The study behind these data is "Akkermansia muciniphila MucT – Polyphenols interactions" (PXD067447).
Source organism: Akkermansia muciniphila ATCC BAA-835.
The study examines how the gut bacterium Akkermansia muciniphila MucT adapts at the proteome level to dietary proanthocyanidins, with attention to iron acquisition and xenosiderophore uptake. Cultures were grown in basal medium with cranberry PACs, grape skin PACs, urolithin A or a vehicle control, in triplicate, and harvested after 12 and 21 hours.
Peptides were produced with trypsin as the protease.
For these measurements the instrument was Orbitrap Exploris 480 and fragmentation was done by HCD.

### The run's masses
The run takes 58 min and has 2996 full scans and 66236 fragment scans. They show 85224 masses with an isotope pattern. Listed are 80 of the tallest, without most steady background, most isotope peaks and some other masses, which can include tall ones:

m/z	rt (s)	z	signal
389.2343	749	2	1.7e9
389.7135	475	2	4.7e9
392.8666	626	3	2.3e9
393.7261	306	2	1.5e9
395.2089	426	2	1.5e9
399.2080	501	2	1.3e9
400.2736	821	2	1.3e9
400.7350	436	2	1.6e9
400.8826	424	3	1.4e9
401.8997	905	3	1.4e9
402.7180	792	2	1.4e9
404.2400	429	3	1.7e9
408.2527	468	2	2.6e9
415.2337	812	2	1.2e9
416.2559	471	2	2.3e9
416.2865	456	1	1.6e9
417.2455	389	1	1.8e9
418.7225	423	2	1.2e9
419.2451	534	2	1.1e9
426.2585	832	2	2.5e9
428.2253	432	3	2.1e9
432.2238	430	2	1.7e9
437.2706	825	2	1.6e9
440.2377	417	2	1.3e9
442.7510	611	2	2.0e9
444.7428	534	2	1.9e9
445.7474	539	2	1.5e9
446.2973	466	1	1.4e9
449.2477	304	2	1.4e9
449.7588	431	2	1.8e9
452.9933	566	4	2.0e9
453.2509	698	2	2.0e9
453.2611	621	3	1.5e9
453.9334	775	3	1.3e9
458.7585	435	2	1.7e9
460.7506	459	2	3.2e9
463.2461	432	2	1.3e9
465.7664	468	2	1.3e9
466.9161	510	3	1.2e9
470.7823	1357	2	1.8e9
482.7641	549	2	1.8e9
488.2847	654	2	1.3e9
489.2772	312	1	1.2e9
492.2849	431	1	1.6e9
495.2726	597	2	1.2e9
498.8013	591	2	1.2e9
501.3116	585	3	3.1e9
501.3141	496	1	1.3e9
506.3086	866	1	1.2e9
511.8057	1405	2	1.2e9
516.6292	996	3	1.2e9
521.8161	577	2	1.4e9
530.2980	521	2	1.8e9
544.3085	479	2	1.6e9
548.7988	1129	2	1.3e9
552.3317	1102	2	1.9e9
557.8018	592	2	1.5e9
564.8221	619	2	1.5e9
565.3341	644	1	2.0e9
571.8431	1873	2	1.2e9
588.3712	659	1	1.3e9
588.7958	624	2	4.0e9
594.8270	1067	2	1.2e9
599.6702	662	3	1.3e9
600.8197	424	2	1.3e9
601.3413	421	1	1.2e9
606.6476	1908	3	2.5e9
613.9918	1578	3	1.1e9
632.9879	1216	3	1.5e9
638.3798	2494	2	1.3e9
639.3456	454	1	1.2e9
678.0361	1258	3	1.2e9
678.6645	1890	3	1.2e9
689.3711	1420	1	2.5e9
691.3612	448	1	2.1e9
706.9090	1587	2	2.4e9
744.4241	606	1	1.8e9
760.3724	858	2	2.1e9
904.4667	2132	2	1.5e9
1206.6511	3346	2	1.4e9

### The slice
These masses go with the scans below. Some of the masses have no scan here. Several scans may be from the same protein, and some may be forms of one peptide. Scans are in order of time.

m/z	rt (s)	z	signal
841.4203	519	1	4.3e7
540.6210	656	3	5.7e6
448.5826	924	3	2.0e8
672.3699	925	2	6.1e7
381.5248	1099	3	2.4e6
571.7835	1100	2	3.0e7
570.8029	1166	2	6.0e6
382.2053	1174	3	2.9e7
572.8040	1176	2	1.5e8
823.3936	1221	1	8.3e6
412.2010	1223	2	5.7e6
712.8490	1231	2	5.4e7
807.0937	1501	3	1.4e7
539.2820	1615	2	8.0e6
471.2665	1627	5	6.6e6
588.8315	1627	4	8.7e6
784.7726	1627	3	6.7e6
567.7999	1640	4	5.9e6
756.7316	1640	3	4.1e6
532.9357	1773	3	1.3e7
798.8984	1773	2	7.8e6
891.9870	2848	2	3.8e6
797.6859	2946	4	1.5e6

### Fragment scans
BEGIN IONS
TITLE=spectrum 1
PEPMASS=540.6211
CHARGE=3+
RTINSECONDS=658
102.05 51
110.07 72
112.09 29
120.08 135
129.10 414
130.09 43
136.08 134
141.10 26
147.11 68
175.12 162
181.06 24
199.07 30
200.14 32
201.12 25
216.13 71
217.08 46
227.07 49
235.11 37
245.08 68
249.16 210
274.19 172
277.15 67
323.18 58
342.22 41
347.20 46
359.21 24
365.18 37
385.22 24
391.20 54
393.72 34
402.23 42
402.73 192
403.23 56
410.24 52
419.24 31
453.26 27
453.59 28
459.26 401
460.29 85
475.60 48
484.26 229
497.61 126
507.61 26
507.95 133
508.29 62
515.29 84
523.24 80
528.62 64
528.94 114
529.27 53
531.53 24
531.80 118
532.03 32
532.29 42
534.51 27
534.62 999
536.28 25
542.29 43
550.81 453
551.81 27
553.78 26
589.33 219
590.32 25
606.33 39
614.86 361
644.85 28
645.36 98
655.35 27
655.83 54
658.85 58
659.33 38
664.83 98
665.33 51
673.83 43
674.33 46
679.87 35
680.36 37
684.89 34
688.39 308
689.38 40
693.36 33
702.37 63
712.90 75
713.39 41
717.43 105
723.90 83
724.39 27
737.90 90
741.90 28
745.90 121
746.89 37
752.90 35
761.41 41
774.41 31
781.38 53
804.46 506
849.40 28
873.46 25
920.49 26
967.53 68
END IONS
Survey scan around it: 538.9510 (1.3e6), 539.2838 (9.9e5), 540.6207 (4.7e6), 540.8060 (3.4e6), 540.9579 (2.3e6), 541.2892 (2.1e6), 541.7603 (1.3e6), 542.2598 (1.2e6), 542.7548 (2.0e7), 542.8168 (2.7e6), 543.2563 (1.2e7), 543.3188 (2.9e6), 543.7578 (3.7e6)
Putative peptide: EDFKARVEGGKEVR [0.99]
From: Tyrosine--tRNA ligase (Amuc_0140, B2ULU0)
Annotated peaks: 102.05 a1, 112.09 imm R-17, 120.08 imm F, 175.12 y1, 217.08 a2, 227.07 b2-18, 245.08 b2, 274.19 y2, 323.18 y6^2, 365.18 b6-18^2, 385.22 y3-18, 391.20 internal-DFK, 403.23 y3, 410.24 y11^3, 459.26 y12^3, 497.61 y13^3, 515.29 y9^2, 534.62 p-18^3, 542.29 y10-17^2, 550.81 y10^2, 614.86 y11^2, 645.36 y6, 664.83 b12-18^2, 665.33 b12-17^2, 673.83 b12^2, 674.33 b12^2 M+1, 679.87 y12-17^2, 688.39 y12^2, 745.90 y13^2, 774.41 y7, 873.46 y8
Probably mixed in: LYSKEITAR (2+, m/z 540.81): 277.15 b2, 347.20 y3, 460.29 y4, 589.33 y5, 717.43 y6, 804.46 y7

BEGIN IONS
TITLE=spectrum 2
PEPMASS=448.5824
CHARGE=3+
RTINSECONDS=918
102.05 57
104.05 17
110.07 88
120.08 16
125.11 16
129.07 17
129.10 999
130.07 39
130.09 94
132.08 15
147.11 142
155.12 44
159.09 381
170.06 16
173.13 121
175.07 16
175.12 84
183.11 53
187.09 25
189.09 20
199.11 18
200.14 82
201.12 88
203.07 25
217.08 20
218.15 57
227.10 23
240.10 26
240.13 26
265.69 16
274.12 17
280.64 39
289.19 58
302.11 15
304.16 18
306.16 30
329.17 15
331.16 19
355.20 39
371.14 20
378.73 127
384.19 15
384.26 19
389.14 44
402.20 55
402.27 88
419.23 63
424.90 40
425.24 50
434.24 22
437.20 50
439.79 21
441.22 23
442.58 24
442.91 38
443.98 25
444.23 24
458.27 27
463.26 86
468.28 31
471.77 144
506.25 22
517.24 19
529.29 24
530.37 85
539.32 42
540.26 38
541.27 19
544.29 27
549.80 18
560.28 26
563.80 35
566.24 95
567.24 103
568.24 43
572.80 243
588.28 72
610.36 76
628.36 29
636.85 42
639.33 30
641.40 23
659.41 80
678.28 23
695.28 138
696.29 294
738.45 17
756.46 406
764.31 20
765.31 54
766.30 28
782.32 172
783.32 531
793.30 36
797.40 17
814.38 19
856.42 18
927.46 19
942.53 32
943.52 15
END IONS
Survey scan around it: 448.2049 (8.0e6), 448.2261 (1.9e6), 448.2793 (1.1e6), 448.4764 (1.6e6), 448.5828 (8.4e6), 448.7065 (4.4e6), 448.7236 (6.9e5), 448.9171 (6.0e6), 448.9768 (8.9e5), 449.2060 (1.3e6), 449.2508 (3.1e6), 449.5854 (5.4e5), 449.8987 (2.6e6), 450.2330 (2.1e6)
Putative peptide: AKSDWPEKLAAK [0.99]
From: Tryptophanase (Amuc_1995, B2UP35)
Annotated peaks: 102.05 imm E, 129.10 y1-18, 130.09 y1-17, 147.11 y1, 159.09 imm W, 183.11 b2-17, 200.14 b2, 201.12 y2-17, 218.15 y2, 265.69 y5^2, 289.19 y3, 331.16 internal-KSD, 355.20 internal-PEK, 371.14 internal-SDW-18, 378.73 y7^2, 384.19 b4-18, 384.26 y4-18, 389.14 internal-SDW, 402.20 b4, 402.27 y4, 424.90 y11^3, 425.24 y11^3 M+1, 442.58 p-18^3, 442.91 p-18^3 M+1, 463.26 y8-17^2, 468.28 internal-PEKL, 471.77 y8^2, 517.24 internal-KSDW, 529.29 y9^2, 530.37 y5, 539.32 internal-PEKLA, 541.27 internal-WPEK, 560.28 a5, 563.80 b10^2, 572.80 y10^2, 588.28 b5, 610.36 internal-PEKLAA, 636.85 y11^2, 641.40 y6-18, 659.41 y6, 738.45 y7-18, 756.46 y7, 942.53 y8
Probably mixed in: LSEEMMR (2+, m/z 448.20): 175.12 y1, 306.16 y2, 437.20 y3, 566.24 y4, 695.28 y5, 782.32 y6

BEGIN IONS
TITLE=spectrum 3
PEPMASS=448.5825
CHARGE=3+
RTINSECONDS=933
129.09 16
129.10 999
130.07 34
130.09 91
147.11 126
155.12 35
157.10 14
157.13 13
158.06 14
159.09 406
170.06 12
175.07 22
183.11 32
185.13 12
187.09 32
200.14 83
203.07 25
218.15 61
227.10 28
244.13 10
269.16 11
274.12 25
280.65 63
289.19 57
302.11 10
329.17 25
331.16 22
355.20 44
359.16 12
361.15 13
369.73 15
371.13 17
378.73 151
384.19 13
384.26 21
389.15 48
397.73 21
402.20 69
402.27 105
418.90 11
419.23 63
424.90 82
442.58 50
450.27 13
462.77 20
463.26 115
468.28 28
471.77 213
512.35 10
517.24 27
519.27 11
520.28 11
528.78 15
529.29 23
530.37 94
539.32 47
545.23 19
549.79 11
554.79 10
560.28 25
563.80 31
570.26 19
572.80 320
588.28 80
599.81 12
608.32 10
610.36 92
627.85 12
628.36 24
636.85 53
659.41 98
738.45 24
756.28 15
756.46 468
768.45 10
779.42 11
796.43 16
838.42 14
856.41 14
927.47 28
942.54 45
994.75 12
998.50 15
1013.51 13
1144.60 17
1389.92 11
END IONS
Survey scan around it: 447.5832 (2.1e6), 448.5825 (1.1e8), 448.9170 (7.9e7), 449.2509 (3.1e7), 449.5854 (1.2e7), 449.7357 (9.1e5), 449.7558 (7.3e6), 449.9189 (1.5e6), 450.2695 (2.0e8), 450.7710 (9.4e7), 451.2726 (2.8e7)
The same precursor as scan 2 and at about the same time. Shared peaks include that scan's y7, y7^2, y8, y8^2, y9^2, y10^2, y11^2 and y11^3.
Putative peptide: AKSDWPEKLAAK [0.99]
From: Tryptophanase (Amuc_1995, B2UP35)
Annotated peaks: 129.10 y1-18, 130.09 y1-17, 147.11 y1, 157.13 internal-LA-28, 159.09 imm W, 175.07 internal-SD-28, 183.11 b2-17, 185.13 internal-LA, 200.14 b2, 203.07 internal-SD, 218.15 y2, 227.10 internal-PE, 269.16 b3-18, 274.12 internal-DW-28, 289.19 y3, 302.11 internal-DW, 331.16 internal-KSD, 355.20 internal-PEK, 369.73 y7-18^2, 371.13 internal-SDW-18, 378.73 y7^2, 384.19 b4-18, 384.26 y4-18, 389.15 internal-SDW, 402.20 b4, 402.27 y4, 424.90 y11^3, 442.58 p-18^3, 462.77 y8-18^2, 463.26 y8-17^2, 468.28 internal-PEKL, 471.77 y8^2, 517.24 internal-KSDW, 519.27 b9-18^2, 520.28 y9-18^2, 529.29 y9^2, 530.37 y5, 554.79 b10-18^2, 560.28 a5, 563.80 b10^2, 570.26 b5-18, 572.80 y10^2, 588.28 b5, 610.36 internal-PEKLAA, 627.85 y11-18^2, 636.85 y11^2, 659.41 y6, 738.45 y7-18, 756.46 y7, 942.54 y8, 1144.60 y10

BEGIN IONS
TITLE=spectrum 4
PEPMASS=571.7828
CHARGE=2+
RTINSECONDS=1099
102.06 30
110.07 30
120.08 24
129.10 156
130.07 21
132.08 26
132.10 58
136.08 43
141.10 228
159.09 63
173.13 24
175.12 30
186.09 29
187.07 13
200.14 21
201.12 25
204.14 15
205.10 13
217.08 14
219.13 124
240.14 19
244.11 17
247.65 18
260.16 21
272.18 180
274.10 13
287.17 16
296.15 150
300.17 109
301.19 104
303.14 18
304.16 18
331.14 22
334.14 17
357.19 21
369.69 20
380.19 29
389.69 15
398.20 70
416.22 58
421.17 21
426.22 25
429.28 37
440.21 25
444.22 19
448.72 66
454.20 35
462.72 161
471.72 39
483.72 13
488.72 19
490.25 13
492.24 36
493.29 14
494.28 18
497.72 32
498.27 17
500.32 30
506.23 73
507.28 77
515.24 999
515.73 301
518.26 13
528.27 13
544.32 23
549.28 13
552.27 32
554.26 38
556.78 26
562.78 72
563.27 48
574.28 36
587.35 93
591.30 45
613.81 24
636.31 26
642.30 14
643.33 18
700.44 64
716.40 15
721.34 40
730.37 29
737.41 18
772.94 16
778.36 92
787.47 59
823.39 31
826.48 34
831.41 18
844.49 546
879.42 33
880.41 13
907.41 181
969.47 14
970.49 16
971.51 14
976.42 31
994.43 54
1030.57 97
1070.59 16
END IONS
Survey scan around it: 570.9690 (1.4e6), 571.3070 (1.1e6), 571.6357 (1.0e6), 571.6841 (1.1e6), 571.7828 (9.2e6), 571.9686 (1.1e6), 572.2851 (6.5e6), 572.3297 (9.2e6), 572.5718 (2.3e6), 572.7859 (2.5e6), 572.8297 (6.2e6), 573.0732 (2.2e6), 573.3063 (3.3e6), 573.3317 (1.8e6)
Putative peptide: YRRDFGESL [0.99]
From: Tryptophanase (Amuc_1995, B2UP35)
Annotated peaks: 102.06 imm E, 120.08 imm F, 132.10 y1, 136.08 imm Y, 201.12 y2-18, 219.13 y2, 274.10 internal-GES, 296.15 b4^2, 303.14 b2-17, 334.14 internal-FGE, 369.69 b5^2, 389.69 b6-17^2, 398.20 b6^2, 421.17 internal-FGES, 454.20 b7-17^2, 462.72 b7^2, 490.25 y8^2, 497.72 b8-17^2, 506.23 b8^2, 552.27 y5, 562.78 p-18^2, 563.27 p-17^2, 574.28 b4-17, 591.30 b4, 721.34 b5-17, 778.36 b6-17, 823.39 y7, 907.41 b7-17, 994.43 b8-17
Probably mixed in: IWGSLSAKPGK (2+, m/z 572.33): 204.14 y2, 300.17 b2, 301.19 y3, 357.19 b3, 429.28 y4, 444.22 b4, 587.35 y6, 700.44 y7, 787.47 y8, 844.49 y9, 1030.57 y10

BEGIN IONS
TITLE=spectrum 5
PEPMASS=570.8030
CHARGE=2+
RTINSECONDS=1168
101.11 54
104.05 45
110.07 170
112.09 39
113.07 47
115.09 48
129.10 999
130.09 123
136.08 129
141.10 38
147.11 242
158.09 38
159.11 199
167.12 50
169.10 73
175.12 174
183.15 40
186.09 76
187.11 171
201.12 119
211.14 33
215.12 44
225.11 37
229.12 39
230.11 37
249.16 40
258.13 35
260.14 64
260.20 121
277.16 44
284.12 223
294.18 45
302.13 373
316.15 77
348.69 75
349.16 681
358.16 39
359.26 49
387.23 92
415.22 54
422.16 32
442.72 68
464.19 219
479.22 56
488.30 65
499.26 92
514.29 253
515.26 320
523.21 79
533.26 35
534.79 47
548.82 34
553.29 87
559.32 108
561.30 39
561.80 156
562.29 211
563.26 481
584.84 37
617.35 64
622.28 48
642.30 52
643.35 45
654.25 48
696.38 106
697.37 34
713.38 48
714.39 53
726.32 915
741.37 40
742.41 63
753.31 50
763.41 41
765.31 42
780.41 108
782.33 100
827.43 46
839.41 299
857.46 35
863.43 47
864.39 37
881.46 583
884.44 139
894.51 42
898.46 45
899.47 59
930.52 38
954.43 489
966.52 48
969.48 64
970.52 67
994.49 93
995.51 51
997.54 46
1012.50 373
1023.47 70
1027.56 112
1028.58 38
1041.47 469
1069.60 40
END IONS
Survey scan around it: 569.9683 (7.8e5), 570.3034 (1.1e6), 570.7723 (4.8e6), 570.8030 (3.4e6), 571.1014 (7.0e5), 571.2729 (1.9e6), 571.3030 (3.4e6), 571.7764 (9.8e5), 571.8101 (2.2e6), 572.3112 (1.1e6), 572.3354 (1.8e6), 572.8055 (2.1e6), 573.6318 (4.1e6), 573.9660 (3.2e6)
Putative peptide: KMTYEEVLK [0.99]
From: Tyrosine--tRNA ligase (Amuc_0140, B2ULU0)
Annotated peaks: 101.11 a1, 104.05 imm M, 129.10 y1-18, 130.09 y1-17, 136.08 imm Y, 147.11 y1, 260.14 b2, 260.20 y2, 358.16 internal-EEV, 359.26 y3, 488.30 y4, 561.80 p-18^2, 562.29 p-17^2, 617.35 y5, 765.31 b6-17, 780.41 y6, 782.33 b6, 863.43 y7-18, 881.46 y7, 994.49 b8, 1012.50 y8

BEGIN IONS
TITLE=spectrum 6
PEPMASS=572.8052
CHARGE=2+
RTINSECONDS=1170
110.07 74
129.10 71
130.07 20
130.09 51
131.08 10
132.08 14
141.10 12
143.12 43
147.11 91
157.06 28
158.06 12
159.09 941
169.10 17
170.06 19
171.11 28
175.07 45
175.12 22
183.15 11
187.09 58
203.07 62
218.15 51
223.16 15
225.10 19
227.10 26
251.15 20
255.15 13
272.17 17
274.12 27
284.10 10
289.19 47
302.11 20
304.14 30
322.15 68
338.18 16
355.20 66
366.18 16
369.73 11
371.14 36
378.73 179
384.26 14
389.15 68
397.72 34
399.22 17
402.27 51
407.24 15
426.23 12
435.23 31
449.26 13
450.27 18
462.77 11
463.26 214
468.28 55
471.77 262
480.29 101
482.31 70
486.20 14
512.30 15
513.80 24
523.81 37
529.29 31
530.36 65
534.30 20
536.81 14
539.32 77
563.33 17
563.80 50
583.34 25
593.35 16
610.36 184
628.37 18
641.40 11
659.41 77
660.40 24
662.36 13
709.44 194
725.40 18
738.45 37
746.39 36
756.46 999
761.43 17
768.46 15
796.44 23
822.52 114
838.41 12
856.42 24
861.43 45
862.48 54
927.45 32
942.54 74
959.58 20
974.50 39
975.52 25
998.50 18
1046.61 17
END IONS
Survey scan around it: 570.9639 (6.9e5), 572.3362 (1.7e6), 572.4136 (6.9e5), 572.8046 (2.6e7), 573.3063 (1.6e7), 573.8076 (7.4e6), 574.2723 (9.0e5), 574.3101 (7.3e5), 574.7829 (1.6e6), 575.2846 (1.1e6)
Compared with scan 2, the neutral mass is about 199.13 Da lighter. Recurring here: scan 2's y4, y5, y6, y7, y7^2, y8, y8^2 and y9^2. Shifted by that mass: that scan's b4 to 203.07 (b2 here), b5 to 389.15 (b3 here).
Putative peptide: SDWPEKLAAK [0.99]
From: Tryptophanase (Amuc_1995, B2UP35)
Annotated peaks: 129.10 y1-18, 130.09 y1-17, 147.11 y1, 159.09 imm W, 175.07 a2, 203.07 b2, 218.15 y2, 227.10 internal-PE, 274.12 internal-DW-28, 289.19 y3, 302.11 internal-DW, 355.20 internal-PEK, 369.73 y7-18^2, 371.14 b3-18, 378.73 y7^2, 384.26 y4-18, 389.15 b3, 402.27 y4, 462.77 y8-18^2, 463.26 y8-17^2, 468.28 internal-PEKL, 471.77 y8^2, 486.20 b4, 529.29 y9^2, 530.36 y5, 539.32 internal-PEKLA, 563.80 p-18^2, 610.36 internal-PEKLAA, 641.40 y6-18, 659.41 y6, 738.45 y7-18, 756.46 y7, 838.41 b7-18, 856.42 b7, 927.45 b8, 942.54 y8, 998.50 b9

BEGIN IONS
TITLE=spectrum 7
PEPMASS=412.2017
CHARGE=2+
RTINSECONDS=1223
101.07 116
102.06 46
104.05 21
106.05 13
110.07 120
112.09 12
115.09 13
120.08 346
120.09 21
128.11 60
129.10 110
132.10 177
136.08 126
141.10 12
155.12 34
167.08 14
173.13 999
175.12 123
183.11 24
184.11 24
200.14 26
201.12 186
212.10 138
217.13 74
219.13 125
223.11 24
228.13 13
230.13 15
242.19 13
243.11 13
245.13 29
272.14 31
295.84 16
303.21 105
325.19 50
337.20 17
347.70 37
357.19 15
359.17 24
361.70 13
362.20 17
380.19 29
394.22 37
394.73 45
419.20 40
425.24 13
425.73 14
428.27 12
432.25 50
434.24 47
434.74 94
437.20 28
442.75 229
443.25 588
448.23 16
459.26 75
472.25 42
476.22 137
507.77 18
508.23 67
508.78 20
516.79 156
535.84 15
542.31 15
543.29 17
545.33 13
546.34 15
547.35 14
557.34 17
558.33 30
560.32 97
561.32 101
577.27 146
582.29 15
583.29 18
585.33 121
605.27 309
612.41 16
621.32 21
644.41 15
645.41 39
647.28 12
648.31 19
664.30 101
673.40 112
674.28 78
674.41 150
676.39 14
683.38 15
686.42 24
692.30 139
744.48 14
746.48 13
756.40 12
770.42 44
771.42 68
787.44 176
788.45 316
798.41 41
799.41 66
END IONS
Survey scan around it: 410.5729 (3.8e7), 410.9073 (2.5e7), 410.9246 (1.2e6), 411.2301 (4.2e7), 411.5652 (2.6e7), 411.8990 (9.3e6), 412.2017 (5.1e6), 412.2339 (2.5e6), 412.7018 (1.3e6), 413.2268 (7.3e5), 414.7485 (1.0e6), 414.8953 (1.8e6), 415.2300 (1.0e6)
Against scan 4, the neutral mass is about 319.16 Da lighter. The peaks in common include scan 4's y1 and y2. Moved by the same mass: scan 4's b4 to 272.14 (b2 here).
Putative peptide: RDFGESL [0.98]
From: Tryptophanase (Amuc_1995, B2UP35)
Annotated peaks: 102.06 imm E, 112.09 imm R-17, 120.08 imm F, 132.10 y1, 201.12 y2-18, 219.13 y2, 272.14 b2, 419.20 b3, 476.22 b4, 577.27 a5, 605.27 b5, 664.30 a6, 674.28 b6-18, 692.30 b6

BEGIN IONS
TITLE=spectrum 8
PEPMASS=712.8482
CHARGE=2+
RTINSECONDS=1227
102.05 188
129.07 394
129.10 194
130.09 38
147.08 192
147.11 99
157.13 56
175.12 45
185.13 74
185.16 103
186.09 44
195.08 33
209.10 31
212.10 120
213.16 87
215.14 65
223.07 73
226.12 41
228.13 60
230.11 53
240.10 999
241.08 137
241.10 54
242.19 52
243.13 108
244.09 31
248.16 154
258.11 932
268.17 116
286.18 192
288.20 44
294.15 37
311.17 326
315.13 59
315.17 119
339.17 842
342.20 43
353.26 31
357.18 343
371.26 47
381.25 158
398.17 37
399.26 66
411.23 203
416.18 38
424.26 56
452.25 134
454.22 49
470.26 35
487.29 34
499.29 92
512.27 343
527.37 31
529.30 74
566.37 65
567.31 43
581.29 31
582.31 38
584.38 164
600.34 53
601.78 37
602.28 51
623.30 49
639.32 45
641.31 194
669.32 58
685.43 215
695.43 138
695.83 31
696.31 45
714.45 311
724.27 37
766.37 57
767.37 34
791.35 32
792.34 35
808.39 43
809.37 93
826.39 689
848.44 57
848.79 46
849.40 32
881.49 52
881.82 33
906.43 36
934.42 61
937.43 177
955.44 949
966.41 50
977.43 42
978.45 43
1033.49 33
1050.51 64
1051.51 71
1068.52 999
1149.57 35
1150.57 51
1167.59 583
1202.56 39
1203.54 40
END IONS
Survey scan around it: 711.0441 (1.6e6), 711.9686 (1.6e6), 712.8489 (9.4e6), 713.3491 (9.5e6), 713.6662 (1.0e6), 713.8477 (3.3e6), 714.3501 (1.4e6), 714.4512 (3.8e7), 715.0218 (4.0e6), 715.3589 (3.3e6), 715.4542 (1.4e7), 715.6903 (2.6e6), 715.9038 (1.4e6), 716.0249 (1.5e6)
Putative peptide: EQVLENAETYTK [0.99]
From: Tyrosine--tRNA ligase (Amuc_0140, B2ULU0)
Annotated peaks: 102.05 a1, 129.10 y1-18, 130.09 y1-17, 147.11 y1, 185.16 internal-VL-28, 186.09 internal-NA, 213.16 internal-VL, 215.14 internal-LE-28, 228.13 internal-QV, 230.11 a2, 240.10 b2-18, 241.08 b2-17, 243.13 internal-LE, 244.09 internal-EN, 248.16 y2, 258.11 b2, 315.13 internal-ENA, 339.17 b3-18, 342.20 internal-VLE, 357.18 b3, 411.23 y3, 416.18 internal-NAET, 452.25 b4-18, 470.26 b4, 512.27 y4, 581.29 b5-18, 623.30 y5-18, 639.32 y11-18^2, 641.31 y5, 766.37 b7-18, 808.39 y7-18, 809.37 y7-17, 826.39 y7, 937.43 y8-18, 955.44 y8, 1050.51 y9-18, 1051.51 y9-18 M+1, 1068.52 y9, 1149.57 y10-18, 1150.57 y10-17, 1167.59 y10

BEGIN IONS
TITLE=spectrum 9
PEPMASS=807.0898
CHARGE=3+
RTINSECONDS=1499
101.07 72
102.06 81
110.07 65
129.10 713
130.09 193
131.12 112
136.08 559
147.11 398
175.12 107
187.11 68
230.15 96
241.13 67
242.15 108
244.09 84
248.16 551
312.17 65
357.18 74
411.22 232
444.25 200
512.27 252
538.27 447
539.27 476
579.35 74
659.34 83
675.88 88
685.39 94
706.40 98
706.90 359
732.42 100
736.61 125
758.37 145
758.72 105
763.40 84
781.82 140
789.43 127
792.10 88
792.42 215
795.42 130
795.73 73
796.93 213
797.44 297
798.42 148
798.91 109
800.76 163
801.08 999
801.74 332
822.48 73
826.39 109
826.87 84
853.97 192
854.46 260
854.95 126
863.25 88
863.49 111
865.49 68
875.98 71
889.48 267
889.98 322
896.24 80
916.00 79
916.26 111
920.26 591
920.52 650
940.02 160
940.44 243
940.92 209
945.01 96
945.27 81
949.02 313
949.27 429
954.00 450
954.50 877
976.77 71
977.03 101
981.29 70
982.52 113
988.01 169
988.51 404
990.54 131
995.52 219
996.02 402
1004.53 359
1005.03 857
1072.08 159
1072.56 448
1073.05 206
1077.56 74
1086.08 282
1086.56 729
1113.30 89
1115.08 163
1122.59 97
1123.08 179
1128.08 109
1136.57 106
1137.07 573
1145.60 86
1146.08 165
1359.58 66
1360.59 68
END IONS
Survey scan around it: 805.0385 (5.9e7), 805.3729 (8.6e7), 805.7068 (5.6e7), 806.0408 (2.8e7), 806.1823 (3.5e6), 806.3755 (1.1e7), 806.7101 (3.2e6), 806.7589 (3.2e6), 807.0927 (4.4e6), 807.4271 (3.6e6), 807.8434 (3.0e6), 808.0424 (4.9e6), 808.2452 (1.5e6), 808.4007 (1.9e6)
Putative peptide: SVTRPPLSREQVLENAETYTK with an M+1 precursor [0.60] or SVTRPPLSREQVLEN(+0.98)AETYTK [0.20]
Either deamidation, or the instrument picked a heavier isotope.
From: Tyrosine--tRNA ligase (Amuc_0140, B2ULU0)
Annotated peaks under the best match: 101.07 imm Q, 102.06 imm E, 129.10 y1-18, 130.09 y1-17, 136.08 imm Y, 147.11 y1, 187.11 b2, 230.15 y2-18, 248.16 y2, 357.18 internal-EQV, 411.22 y3, 444.25 b4, 512.27 y4, 675.88 b12^2, 732.42 b13^2, 796.93 b14^2, 797.44 b14^2 M+1, 800.76 p-18^3, 801.08 p-17^3, 826.39 y7, 853.97 b15^2, 889.48 b16^2, 889.98 b16^2 M+1, 945.01 b17-18^2, 954.00 b17^2, 954.50 b17^2 M+1, 988.01 y17^2, 988.51 y17^2 M+1, 995.52 b18-18^2, 996.02 b18-17^2, 1004.53 b18^2, 1005.03 b18^2 M+1, 1077.56 b19-17^2, 1086.08 b19^2, 1128.08 b20-17^2, 1136.57 b20^2, 1137.07 b20^2 M+1

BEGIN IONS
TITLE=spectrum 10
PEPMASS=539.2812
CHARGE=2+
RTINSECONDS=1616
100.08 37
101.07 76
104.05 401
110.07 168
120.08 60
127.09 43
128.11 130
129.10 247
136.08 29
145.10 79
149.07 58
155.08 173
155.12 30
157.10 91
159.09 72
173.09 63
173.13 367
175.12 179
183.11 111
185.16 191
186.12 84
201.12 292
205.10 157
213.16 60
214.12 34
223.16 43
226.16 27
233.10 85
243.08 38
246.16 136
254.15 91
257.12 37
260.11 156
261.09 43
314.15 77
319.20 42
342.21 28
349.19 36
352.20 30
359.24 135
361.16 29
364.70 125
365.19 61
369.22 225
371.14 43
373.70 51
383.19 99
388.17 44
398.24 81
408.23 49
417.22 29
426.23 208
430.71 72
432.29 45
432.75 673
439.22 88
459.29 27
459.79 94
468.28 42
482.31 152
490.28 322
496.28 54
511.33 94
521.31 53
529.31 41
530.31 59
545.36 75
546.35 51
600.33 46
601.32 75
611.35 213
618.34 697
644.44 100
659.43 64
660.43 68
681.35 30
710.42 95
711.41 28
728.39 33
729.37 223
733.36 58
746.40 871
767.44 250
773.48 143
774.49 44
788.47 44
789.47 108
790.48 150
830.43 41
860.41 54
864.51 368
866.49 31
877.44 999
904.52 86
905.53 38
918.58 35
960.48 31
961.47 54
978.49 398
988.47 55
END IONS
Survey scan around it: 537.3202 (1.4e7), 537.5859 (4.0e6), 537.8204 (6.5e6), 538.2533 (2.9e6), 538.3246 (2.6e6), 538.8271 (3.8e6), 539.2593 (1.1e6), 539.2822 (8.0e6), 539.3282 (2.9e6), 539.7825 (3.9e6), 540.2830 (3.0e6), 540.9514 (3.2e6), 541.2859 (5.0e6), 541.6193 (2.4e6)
Putative peptide: VTMQQMLAR [0.99]
From: Tyrosine--tRNA ligase (Amuc_0140, B2ULU0)
Annotated peaks: 101.07 imm Q, 104.05 imm M, 173.13 a2, 175.12 y1, 183.11 b2-18, 201.12 b2, 205.10 internal-TM-28, 233.10 internal-TM, 246.16 y2, 257.12 internal-QQ, 260.11 internal-MQ, 314.15 b3-18, 359.24 y3, 361.16 internal-TMQ, 365.19 y6-17^2, 373.70 y6^2, 388.17 internal-MQQ, 430.71 y7-17^2, 439.22 y7^2, 490.28 y4, 601.32 y5-17, 618.34 y5, 729.37 y6-17, 746.40 y6, 860.41 y7-17, 877.44 y7, 960.48 y8-18, 978.49 y8
Probably mixed in: ATMEVILATK (2+, m/z 538.80): 173.09 b2, 319.20 y3, 545.36 y5, 644.44 y6, 773.48 y7, 904.52 y8

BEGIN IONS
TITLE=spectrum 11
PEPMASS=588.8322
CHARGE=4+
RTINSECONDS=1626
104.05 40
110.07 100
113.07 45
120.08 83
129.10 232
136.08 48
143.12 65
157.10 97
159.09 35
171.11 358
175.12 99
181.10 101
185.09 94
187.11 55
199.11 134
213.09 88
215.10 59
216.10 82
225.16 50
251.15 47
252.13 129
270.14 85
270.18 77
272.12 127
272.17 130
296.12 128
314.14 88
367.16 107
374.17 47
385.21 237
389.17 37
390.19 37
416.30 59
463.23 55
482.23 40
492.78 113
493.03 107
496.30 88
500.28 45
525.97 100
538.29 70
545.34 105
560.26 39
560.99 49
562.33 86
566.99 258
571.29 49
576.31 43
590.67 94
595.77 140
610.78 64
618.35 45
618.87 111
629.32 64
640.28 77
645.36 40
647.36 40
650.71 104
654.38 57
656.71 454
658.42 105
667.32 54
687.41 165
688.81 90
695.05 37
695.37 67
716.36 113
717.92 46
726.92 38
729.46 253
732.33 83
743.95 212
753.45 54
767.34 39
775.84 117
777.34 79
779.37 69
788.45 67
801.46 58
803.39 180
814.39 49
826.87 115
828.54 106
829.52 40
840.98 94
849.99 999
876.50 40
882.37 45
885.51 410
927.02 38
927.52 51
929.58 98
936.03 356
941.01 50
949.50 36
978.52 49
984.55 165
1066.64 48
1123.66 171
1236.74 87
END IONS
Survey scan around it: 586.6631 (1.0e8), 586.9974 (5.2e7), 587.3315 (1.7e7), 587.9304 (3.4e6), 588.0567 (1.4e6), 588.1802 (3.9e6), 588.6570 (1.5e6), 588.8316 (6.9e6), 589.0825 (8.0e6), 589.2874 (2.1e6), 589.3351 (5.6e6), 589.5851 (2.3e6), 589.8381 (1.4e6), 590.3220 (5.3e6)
Putative peptide: LGVDPTAPDIHLGHTVAIEKLR [0.99]
From: Tyrosine--tRNA ligase (Amuc_0140, B2ULU0)
Annotated peaks: 110.07 imm H, 129.10 internal-GV-28, 143.12 a2, 157.10 internal-GV, 171.11 b2, 175.12 y1, 181.10 internal-PT-18, 185.09 internal-DP-28, 187.11 internal-VD-28, 199.11 internal-PT, 213.09 internal-DP, 215.10 internal-VD, 251.15 internal-IH, 252.13 internal-PTA-18, 270.14 internal-PTA, 270.18 b3, 272.12 internal-GVD, 296.12 internal-DPT-18, 314.14 internal-DPT, 385.21 b4, 416.30 y3, 482.23 internal-PTAPD, 496.30 y13^3, 545.34 y4, 562.33 y10^2, 566.99 y15^3, 576.31 internal-PDIHL, 590.67 y16^3, 618.87 y11^2, 656.71 y18^3, 658.42 y5, 687.41 y12^2, 695.05 y19^3, 695.37 y19^3 M+1, 729.46 y6, 743.95 y13^2, 801.46 y14^2, 828.54 y7, 840.98 y15-18^2, 849.99 y15^2, 876.50 y16-18^2, 885.51 y16^2, 927.02 y17-18^2, 927.52 y17-17^2, 929.58 y8, 936.03 y17^2, 984.55 y18^2, 1066.64 y9, 1123.66 y10, 1236.74 y11

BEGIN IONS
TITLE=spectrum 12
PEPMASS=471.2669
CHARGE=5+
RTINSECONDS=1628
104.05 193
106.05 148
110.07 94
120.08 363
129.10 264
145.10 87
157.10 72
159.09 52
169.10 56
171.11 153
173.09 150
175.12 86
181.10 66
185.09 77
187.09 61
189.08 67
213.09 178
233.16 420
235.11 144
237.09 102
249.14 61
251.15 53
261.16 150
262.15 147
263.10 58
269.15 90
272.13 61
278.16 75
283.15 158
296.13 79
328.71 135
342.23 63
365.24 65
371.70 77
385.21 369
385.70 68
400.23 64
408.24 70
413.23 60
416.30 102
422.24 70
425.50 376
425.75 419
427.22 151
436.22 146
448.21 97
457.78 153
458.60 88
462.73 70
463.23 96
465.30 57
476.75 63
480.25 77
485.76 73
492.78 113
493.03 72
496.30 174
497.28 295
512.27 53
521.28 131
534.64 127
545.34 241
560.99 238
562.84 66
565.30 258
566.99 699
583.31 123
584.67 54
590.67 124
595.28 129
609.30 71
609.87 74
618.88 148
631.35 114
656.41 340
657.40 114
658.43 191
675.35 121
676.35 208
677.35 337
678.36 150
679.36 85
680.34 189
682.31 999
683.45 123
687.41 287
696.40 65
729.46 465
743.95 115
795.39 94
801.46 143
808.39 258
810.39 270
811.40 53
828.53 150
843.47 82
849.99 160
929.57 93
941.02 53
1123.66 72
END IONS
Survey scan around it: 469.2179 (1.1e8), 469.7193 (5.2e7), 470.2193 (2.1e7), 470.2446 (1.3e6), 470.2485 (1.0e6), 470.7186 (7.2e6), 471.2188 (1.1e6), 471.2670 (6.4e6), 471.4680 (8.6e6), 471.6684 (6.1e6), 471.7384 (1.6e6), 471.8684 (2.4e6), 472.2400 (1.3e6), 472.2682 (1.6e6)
The same neutral mass as scan 11, at another charge and at about the same time. Shared peaks include scan 11's y11^2, y12^2, y13^2, y13^3, y14^2, y15^2, y15^3 and y16^3.
Putative peptide: LGVDPTAPDIHLGHTVAIEKLR [0.99]
From: Tyrosine--tRNA ligase (Amuc_0140, B2ULU0)
Annotated peaks: 110.07 imm H, 171.11 b2, 175.12 y1, 272.13 internal-GVD, 365.24 y6^2, 385.21 b4, 416.30 y3, 458.60 y12^3, 463.23 internal-PDIH, 465.30 y8^2, 496.30 y13^3, 534.64 y14^3, 545.34 y4, 565.30 b6-18, 566.99 y15^3, 583.31 b6, 590.67 y16^3, 609.87 y11-18^2, 618.88 y11^2, 658.43 y5, 687.41 y12^2, 729.46 y6, 743.95 y13^2, 801.46 y14^2, 828.53 y7, 849.99 y15^2, 929.57 y8, 1123.66 y10

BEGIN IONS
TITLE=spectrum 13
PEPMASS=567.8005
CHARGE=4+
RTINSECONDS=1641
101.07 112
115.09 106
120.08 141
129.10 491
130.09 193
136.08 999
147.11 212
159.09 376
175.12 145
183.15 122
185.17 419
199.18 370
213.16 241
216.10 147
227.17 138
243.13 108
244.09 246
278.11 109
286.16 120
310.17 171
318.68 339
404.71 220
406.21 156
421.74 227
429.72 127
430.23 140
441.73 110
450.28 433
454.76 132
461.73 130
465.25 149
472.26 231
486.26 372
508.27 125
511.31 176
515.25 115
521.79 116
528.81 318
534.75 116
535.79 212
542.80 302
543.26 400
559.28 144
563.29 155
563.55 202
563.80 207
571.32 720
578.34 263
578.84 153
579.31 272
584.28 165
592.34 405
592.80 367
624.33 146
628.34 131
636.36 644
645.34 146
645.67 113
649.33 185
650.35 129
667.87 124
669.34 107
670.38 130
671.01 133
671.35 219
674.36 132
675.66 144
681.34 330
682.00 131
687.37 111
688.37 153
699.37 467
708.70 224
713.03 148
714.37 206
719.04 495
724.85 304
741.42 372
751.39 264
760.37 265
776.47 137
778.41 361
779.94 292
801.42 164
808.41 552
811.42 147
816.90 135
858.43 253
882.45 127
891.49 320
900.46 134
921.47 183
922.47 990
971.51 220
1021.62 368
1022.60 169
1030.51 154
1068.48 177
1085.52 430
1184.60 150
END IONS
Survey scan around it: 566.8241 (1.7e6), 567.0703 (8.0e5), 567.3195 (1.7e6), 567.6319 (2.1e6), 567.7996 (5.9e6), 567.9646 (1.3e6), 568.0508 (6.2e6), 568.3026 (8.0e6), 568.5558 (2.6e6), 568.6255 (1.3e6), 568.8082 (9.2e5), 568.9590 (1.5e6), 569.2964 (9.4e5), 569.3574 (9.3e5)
Putative peptide: ILDRDKTEIVYNGDWFRK [0.99]
From: Tyrosine--tRNA ligase (Amuc_0140, B2ULU0)
Annotated peaks: 120.08 imm F, 129.10 y1-18, 130.09 y1-17, 136.08 imm Y, 147.11 y1, 159.09 imm W, 185.17 internal-IV-28, 199.18 a2, 213.16 internal-IV, 227.17 b2, 243.13 internal-EI, 278.11 internal-YN, 310.17 y4-17^2, 318.68 y4^2, 404.71 y6^2, 421.74 b7^2, 450.28 y3, 461.73 y7^2, 486.26 b8^2, 515.25 internal-DRDK, 534.75 y8-17^2, 542.80 b9^2, 543.26 y8^2, 563.29 p-18^4, 563.55 p-17^4, 563.80 p-17^4 M+1, 584.28 y9-17^2, 592.34 b10^2, 592.80 y9^2, 636.36 y4, 649.33 y10^2, 681.34 y16^3, 719.04 y17^3, 741.42 b6, 751.39 y5, 808.41 y6, 816.90 b14^2, 971.51 b8, 1068.48 y8-17, 1085.52 y8, 1184.60 y9

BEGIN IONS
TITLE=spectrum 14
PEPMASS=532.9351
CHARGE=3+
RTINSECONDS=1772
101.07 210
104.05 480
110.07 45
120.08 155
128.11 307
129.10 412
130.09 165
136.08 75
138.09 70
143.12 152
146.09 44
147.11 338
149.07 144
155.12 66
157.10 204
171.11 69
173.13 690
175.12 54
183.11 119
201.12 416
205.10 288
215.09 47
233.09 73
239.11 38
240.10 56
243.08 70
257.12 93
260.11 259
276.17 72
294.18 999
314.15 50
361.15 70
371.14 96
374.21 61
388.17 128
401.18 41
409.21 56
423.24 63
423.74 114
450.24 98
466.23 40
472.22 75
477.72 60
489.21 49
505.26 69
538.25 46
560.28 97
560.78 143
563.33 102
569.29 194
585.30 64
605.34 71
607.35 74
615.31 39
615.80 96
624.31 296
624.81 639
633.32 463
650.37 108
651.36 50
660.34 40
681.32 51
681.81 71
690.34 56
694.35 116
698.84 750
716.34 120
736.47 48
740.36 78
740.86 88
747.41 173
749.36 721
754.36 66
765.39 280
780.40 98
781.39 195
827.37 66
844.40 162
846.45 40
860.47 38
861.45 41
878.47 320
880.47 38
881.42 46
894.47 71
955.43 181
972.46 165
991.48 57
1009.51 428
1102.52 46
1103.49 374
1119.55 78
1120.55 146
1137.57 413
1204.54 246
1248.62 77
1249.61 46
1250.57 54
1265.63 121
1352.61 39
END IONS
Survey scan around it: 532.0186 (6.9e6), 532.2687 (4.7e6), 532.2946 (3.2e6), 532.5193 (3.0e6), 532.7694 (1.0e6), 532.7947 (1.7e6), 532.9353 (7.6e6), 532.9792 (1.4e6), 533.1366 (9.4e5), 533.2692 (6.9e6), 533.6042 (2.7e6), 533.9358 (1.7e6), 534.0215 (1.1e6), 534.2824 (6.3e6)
Against scan 10, the neutral mass is about 519.24 Da heavier. Recurring here: that scan's b2. Moved by the same mass: that scan's y1 to 694.35 (y5 here), y2 to 765.39 (y6 here), y3 to 878.47 (y7 here), y4 to 1009.51 (y8 here), y5 to 1137.57 (y9 here).
Putative peptide: VTMQQMLAREDFK [0.99]
From: Tyrosine--tRNA ligase (Amuc_0140, B2ULU0)
Annotated peaks: 101.07 imm Q, 104.05 imm M, 120.08 imm F, 129.10 y1-18, 130.09 y1-17, 147.11 y1, 173.13 a2, 183.11 b2-18, 201.12 b2, 205.10 internal-TM-28, 215.09 internal-TM-18, 233.09 internal-TM, 257.12 internal-QQ, 260.11 internal-MQ, 276.17 y2-18, 294.18 y2, 314.15 b3-18, 361.15 internal-TMQ, 388.17 internal-MQQ, 401.18 internal-RED, 409.21 y3, 466.23 y11^3, 472.22 internal-ARED, 489.21 internal-TMQQ, 505.26 y8^2, 538.25 y4, 560.28 y9-18^2, 560.78 y9-17^2, 569.29 y9^2, 624.31 y10-18^2, 624.81 y10-17^2, 633.32 y10^2, 694.35 y5, 698.84 y11^2, 740.36 y12-18^2, 740.86 y12-17^2, 749.36 y12^2, 765.39 y6, 860.47 y7-18, 861.45 y7-17, 878.47 y7, 1009.51 y8, 1119.55 y9-18, 1120.55 y9-17, 1137.57 y9, 1265.63 y10

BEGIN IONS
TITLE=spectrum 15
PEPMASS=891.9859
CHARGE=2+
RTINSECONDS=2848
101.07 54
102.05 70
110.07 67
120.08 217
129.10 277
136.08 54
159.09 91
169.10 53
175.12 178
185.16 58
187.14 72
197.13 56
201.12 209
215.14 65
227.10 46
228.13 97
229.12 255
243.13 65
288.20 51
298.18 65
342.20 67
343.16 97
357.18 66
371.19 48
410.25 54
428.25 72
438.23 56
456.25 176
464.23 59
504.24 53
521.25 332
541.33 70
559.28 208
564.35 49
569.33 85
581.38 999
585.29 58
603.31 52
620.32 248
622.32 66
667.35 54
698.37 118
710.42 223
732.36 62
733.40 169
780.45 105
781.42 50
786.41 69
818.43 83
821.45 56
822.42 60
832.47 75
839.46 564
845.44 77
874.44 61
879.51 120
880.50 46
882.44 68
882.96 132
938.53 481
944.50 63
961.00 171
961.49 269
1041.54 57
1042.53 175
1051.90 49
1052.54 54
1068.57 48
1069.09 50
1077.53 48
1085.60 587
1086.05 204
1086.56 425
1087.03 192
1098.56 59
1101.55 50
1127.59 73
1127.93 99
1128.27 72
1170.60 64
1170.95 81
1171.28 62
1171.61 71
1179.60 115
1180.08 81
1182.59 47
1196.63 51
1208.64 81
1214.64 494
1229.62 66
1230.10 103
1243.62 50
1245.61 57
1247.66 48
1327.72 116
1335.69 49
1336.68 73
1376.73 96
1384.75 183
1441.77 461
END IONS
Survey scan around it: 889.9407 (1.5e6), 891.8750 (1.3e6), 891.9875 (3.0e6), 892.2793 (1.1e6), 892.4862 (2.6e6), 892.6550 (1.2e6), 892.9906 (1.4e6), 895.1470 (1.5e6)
Putative peptide: DLIGGLEFVEEPPVLR [0.99]
From: Tryptophanase (Amuc_1995, B2UP35)
Annotated peaks: 102.05 imm E, 120.08 imm F, 175.12 y1, 197.13 internal-PV, 201.12 a2, 215.14 internal-LE-28, 227.10 internal-EP, 228.13 internal-IGG, 229.12 b2, 243.13 internal-LE, 288.20 y2, 342.20 b3, 357.18 internal-GGLE, 428.25 a5, 438.23 b5-18, 456.25 b5, 564.35 y5-17, 569.33 b6, 581.38 y5, 698.37 b7, 710.42 y6, 821.45 y7-18, 839.46 y7, 845.44 b8, 938.53 y8, 1068.57 y9-17, 1085.60 y9, 1196.63 y10-18, 1214.64 y10, 1327.72 y11, 1384.75 y12, 1441.77 y13

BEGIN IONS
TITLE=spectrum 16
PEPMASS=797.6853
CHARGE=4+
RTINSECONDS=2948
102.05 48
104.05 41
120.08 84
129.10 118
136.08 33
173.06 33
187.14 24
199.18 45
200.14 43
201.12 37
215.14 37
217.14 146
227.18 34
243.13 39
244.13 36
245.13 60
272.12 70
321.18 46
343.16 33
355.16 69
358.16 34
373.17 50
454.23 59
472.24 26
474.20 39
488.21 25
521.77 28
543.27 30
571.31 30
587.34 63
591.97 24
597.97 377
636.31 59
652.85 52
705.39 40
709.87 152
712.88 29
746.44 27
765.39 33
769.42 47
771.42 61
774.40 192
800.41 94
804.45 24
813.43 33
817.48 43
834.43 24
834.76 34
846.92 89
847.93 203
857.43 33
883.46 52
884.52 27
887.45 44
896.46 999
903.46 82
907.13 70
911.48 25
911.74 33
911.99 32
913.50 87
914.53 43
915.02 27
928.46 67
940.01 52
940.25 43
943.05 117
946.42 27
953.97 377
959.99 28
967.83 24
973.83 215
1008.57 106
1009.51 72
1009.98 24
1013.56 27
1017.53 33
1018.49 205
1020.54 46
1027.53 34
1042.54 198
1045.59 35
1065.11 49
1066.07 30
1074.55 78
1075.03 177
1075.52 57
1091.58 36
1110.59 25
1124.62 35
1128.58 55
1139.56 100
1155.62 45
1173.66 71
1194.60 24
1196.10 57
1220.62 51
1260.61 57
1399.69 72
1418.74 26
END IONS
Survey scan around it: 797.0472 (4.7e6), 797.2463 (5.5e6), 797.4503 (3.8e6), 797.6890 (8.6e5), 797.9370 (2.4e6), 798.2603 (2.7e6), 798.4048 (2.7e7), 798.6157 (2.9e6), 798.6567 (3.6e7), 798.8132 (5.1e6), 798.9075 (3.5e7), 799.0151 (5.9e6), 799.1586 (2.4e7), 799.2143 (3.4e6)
Putative peptide: MTIDEQLDILMGGTAVVISREELKERLK [0.60]
From: Tyrosine--tRNA ligase (Amuc_0140, B2ULU0), if the peptide is right
Annotated peaks: 102.05 imm E, 104.05 imm M, 129.10 y1-18, 200.14 y3-17^2, 943.05 y17^2, 946.42 b8, 1008.57 y18^2, 1065.11 y19^2

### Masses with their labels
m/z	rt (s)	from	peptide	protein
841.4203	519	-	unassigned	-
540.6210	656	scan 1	EDFKARVEGGKEVR	Tyrosine--tRNA ligase (B2ULU0)
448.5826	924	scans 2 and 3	AKSDWPEKLAAK	Tryptophanase (B2UP35)
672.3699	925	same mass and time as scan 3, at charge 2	AKSDWPEKLAAK	Tryptophanase (B2UP35)
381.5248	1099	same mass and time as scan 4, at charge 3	YRRDFGESL	Tryptophanase (B2UP35)
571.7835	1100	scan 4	YRRDFGESL	Tryptophanase (B2UP35)
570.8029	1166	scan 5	KMTYEEVLK	Tyrosine--tRNA ligase (B2ULU0)
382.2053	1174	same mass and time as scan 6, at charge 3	SDWPEKLAAK	Tryptophanase (B2UP35)
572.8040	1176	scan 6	SDWPEKLAAK	Tryptophanase (B2UP35)
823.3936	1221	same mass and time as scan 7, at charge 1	RDFGESL	Tryptophanase (B2UP35)
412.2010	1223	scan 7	RDFGESL	Tryptophanase (B2UP35)
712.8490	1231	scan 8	EQVLENAETYTK	Tyrosine--tRNA ligase (B2ULU0)
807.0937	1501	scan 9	SVTRPPLSREQVLENAETYTK with an M+1 precursor (uncertain)	Tyrosine--tRNA ligase (B2ULU0)
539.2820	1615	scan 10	VTMQQMLAR	Tyrosine--tRNA ligase (B2ULU0)
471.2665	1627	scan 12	LGVDPTAPDIHLGHTVAIEKLR	Tyrosine--tRNA ligase (B2ULU0)
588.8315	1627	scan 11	LGVDPTAPDIHLGHTVAIEKLR	Tyrosine--tRNA ligase (B2ULU0)
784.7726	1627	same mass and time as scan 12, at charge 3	LGVDPTAPDIHLGHTVAIEKLR	Tyrosine--tRNA ligase (B2ULU0)
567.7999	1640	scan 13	ILDRDKTEIVYNGDWFRK	Tyrosine--tRNA ligase (B2ULU0)
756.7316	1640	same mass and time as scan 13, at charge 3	ILDRDKTEIVYNGDWFRK	Tyrosine--tRNA ligase (B2ULU0)
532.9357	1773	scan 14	VTMQQMLAREDFK	Tyrosine--tRNA ligase (B2ULU0)
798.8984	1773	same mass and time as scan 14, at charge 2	VTMQQMLAREDFK	Tyrosine--tRNA ligase (B2ULU0)
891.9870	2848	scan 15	DLIGGLEFVEEPPVLR	Tryptophanase (B2UP35)
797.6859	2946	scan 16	MTIDEQLDILMGGTAVVISREELKERLK (uncertain)	Tyrosine--tRNA ligase (B2ULU0), if the peptide is right

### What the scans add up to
- Scans 1, 5, 8, 9, 10, 11, 12, 13 and 14: 8 peptides of Tyrosine--tRNA ligase (Amuc_0140, B2ULU0). These scans cover residues 37-58, 85-105, 110-135 and 140-162 of its 393 residues. Scan 16 may belong here too.
- Scans 2, 3, 4, 6, 7 and 15: 5 peptides of Tryptophanase (Amuc_1995, B2UP35). These scans cover residues 444-459 and 467-487 of its 487 residues.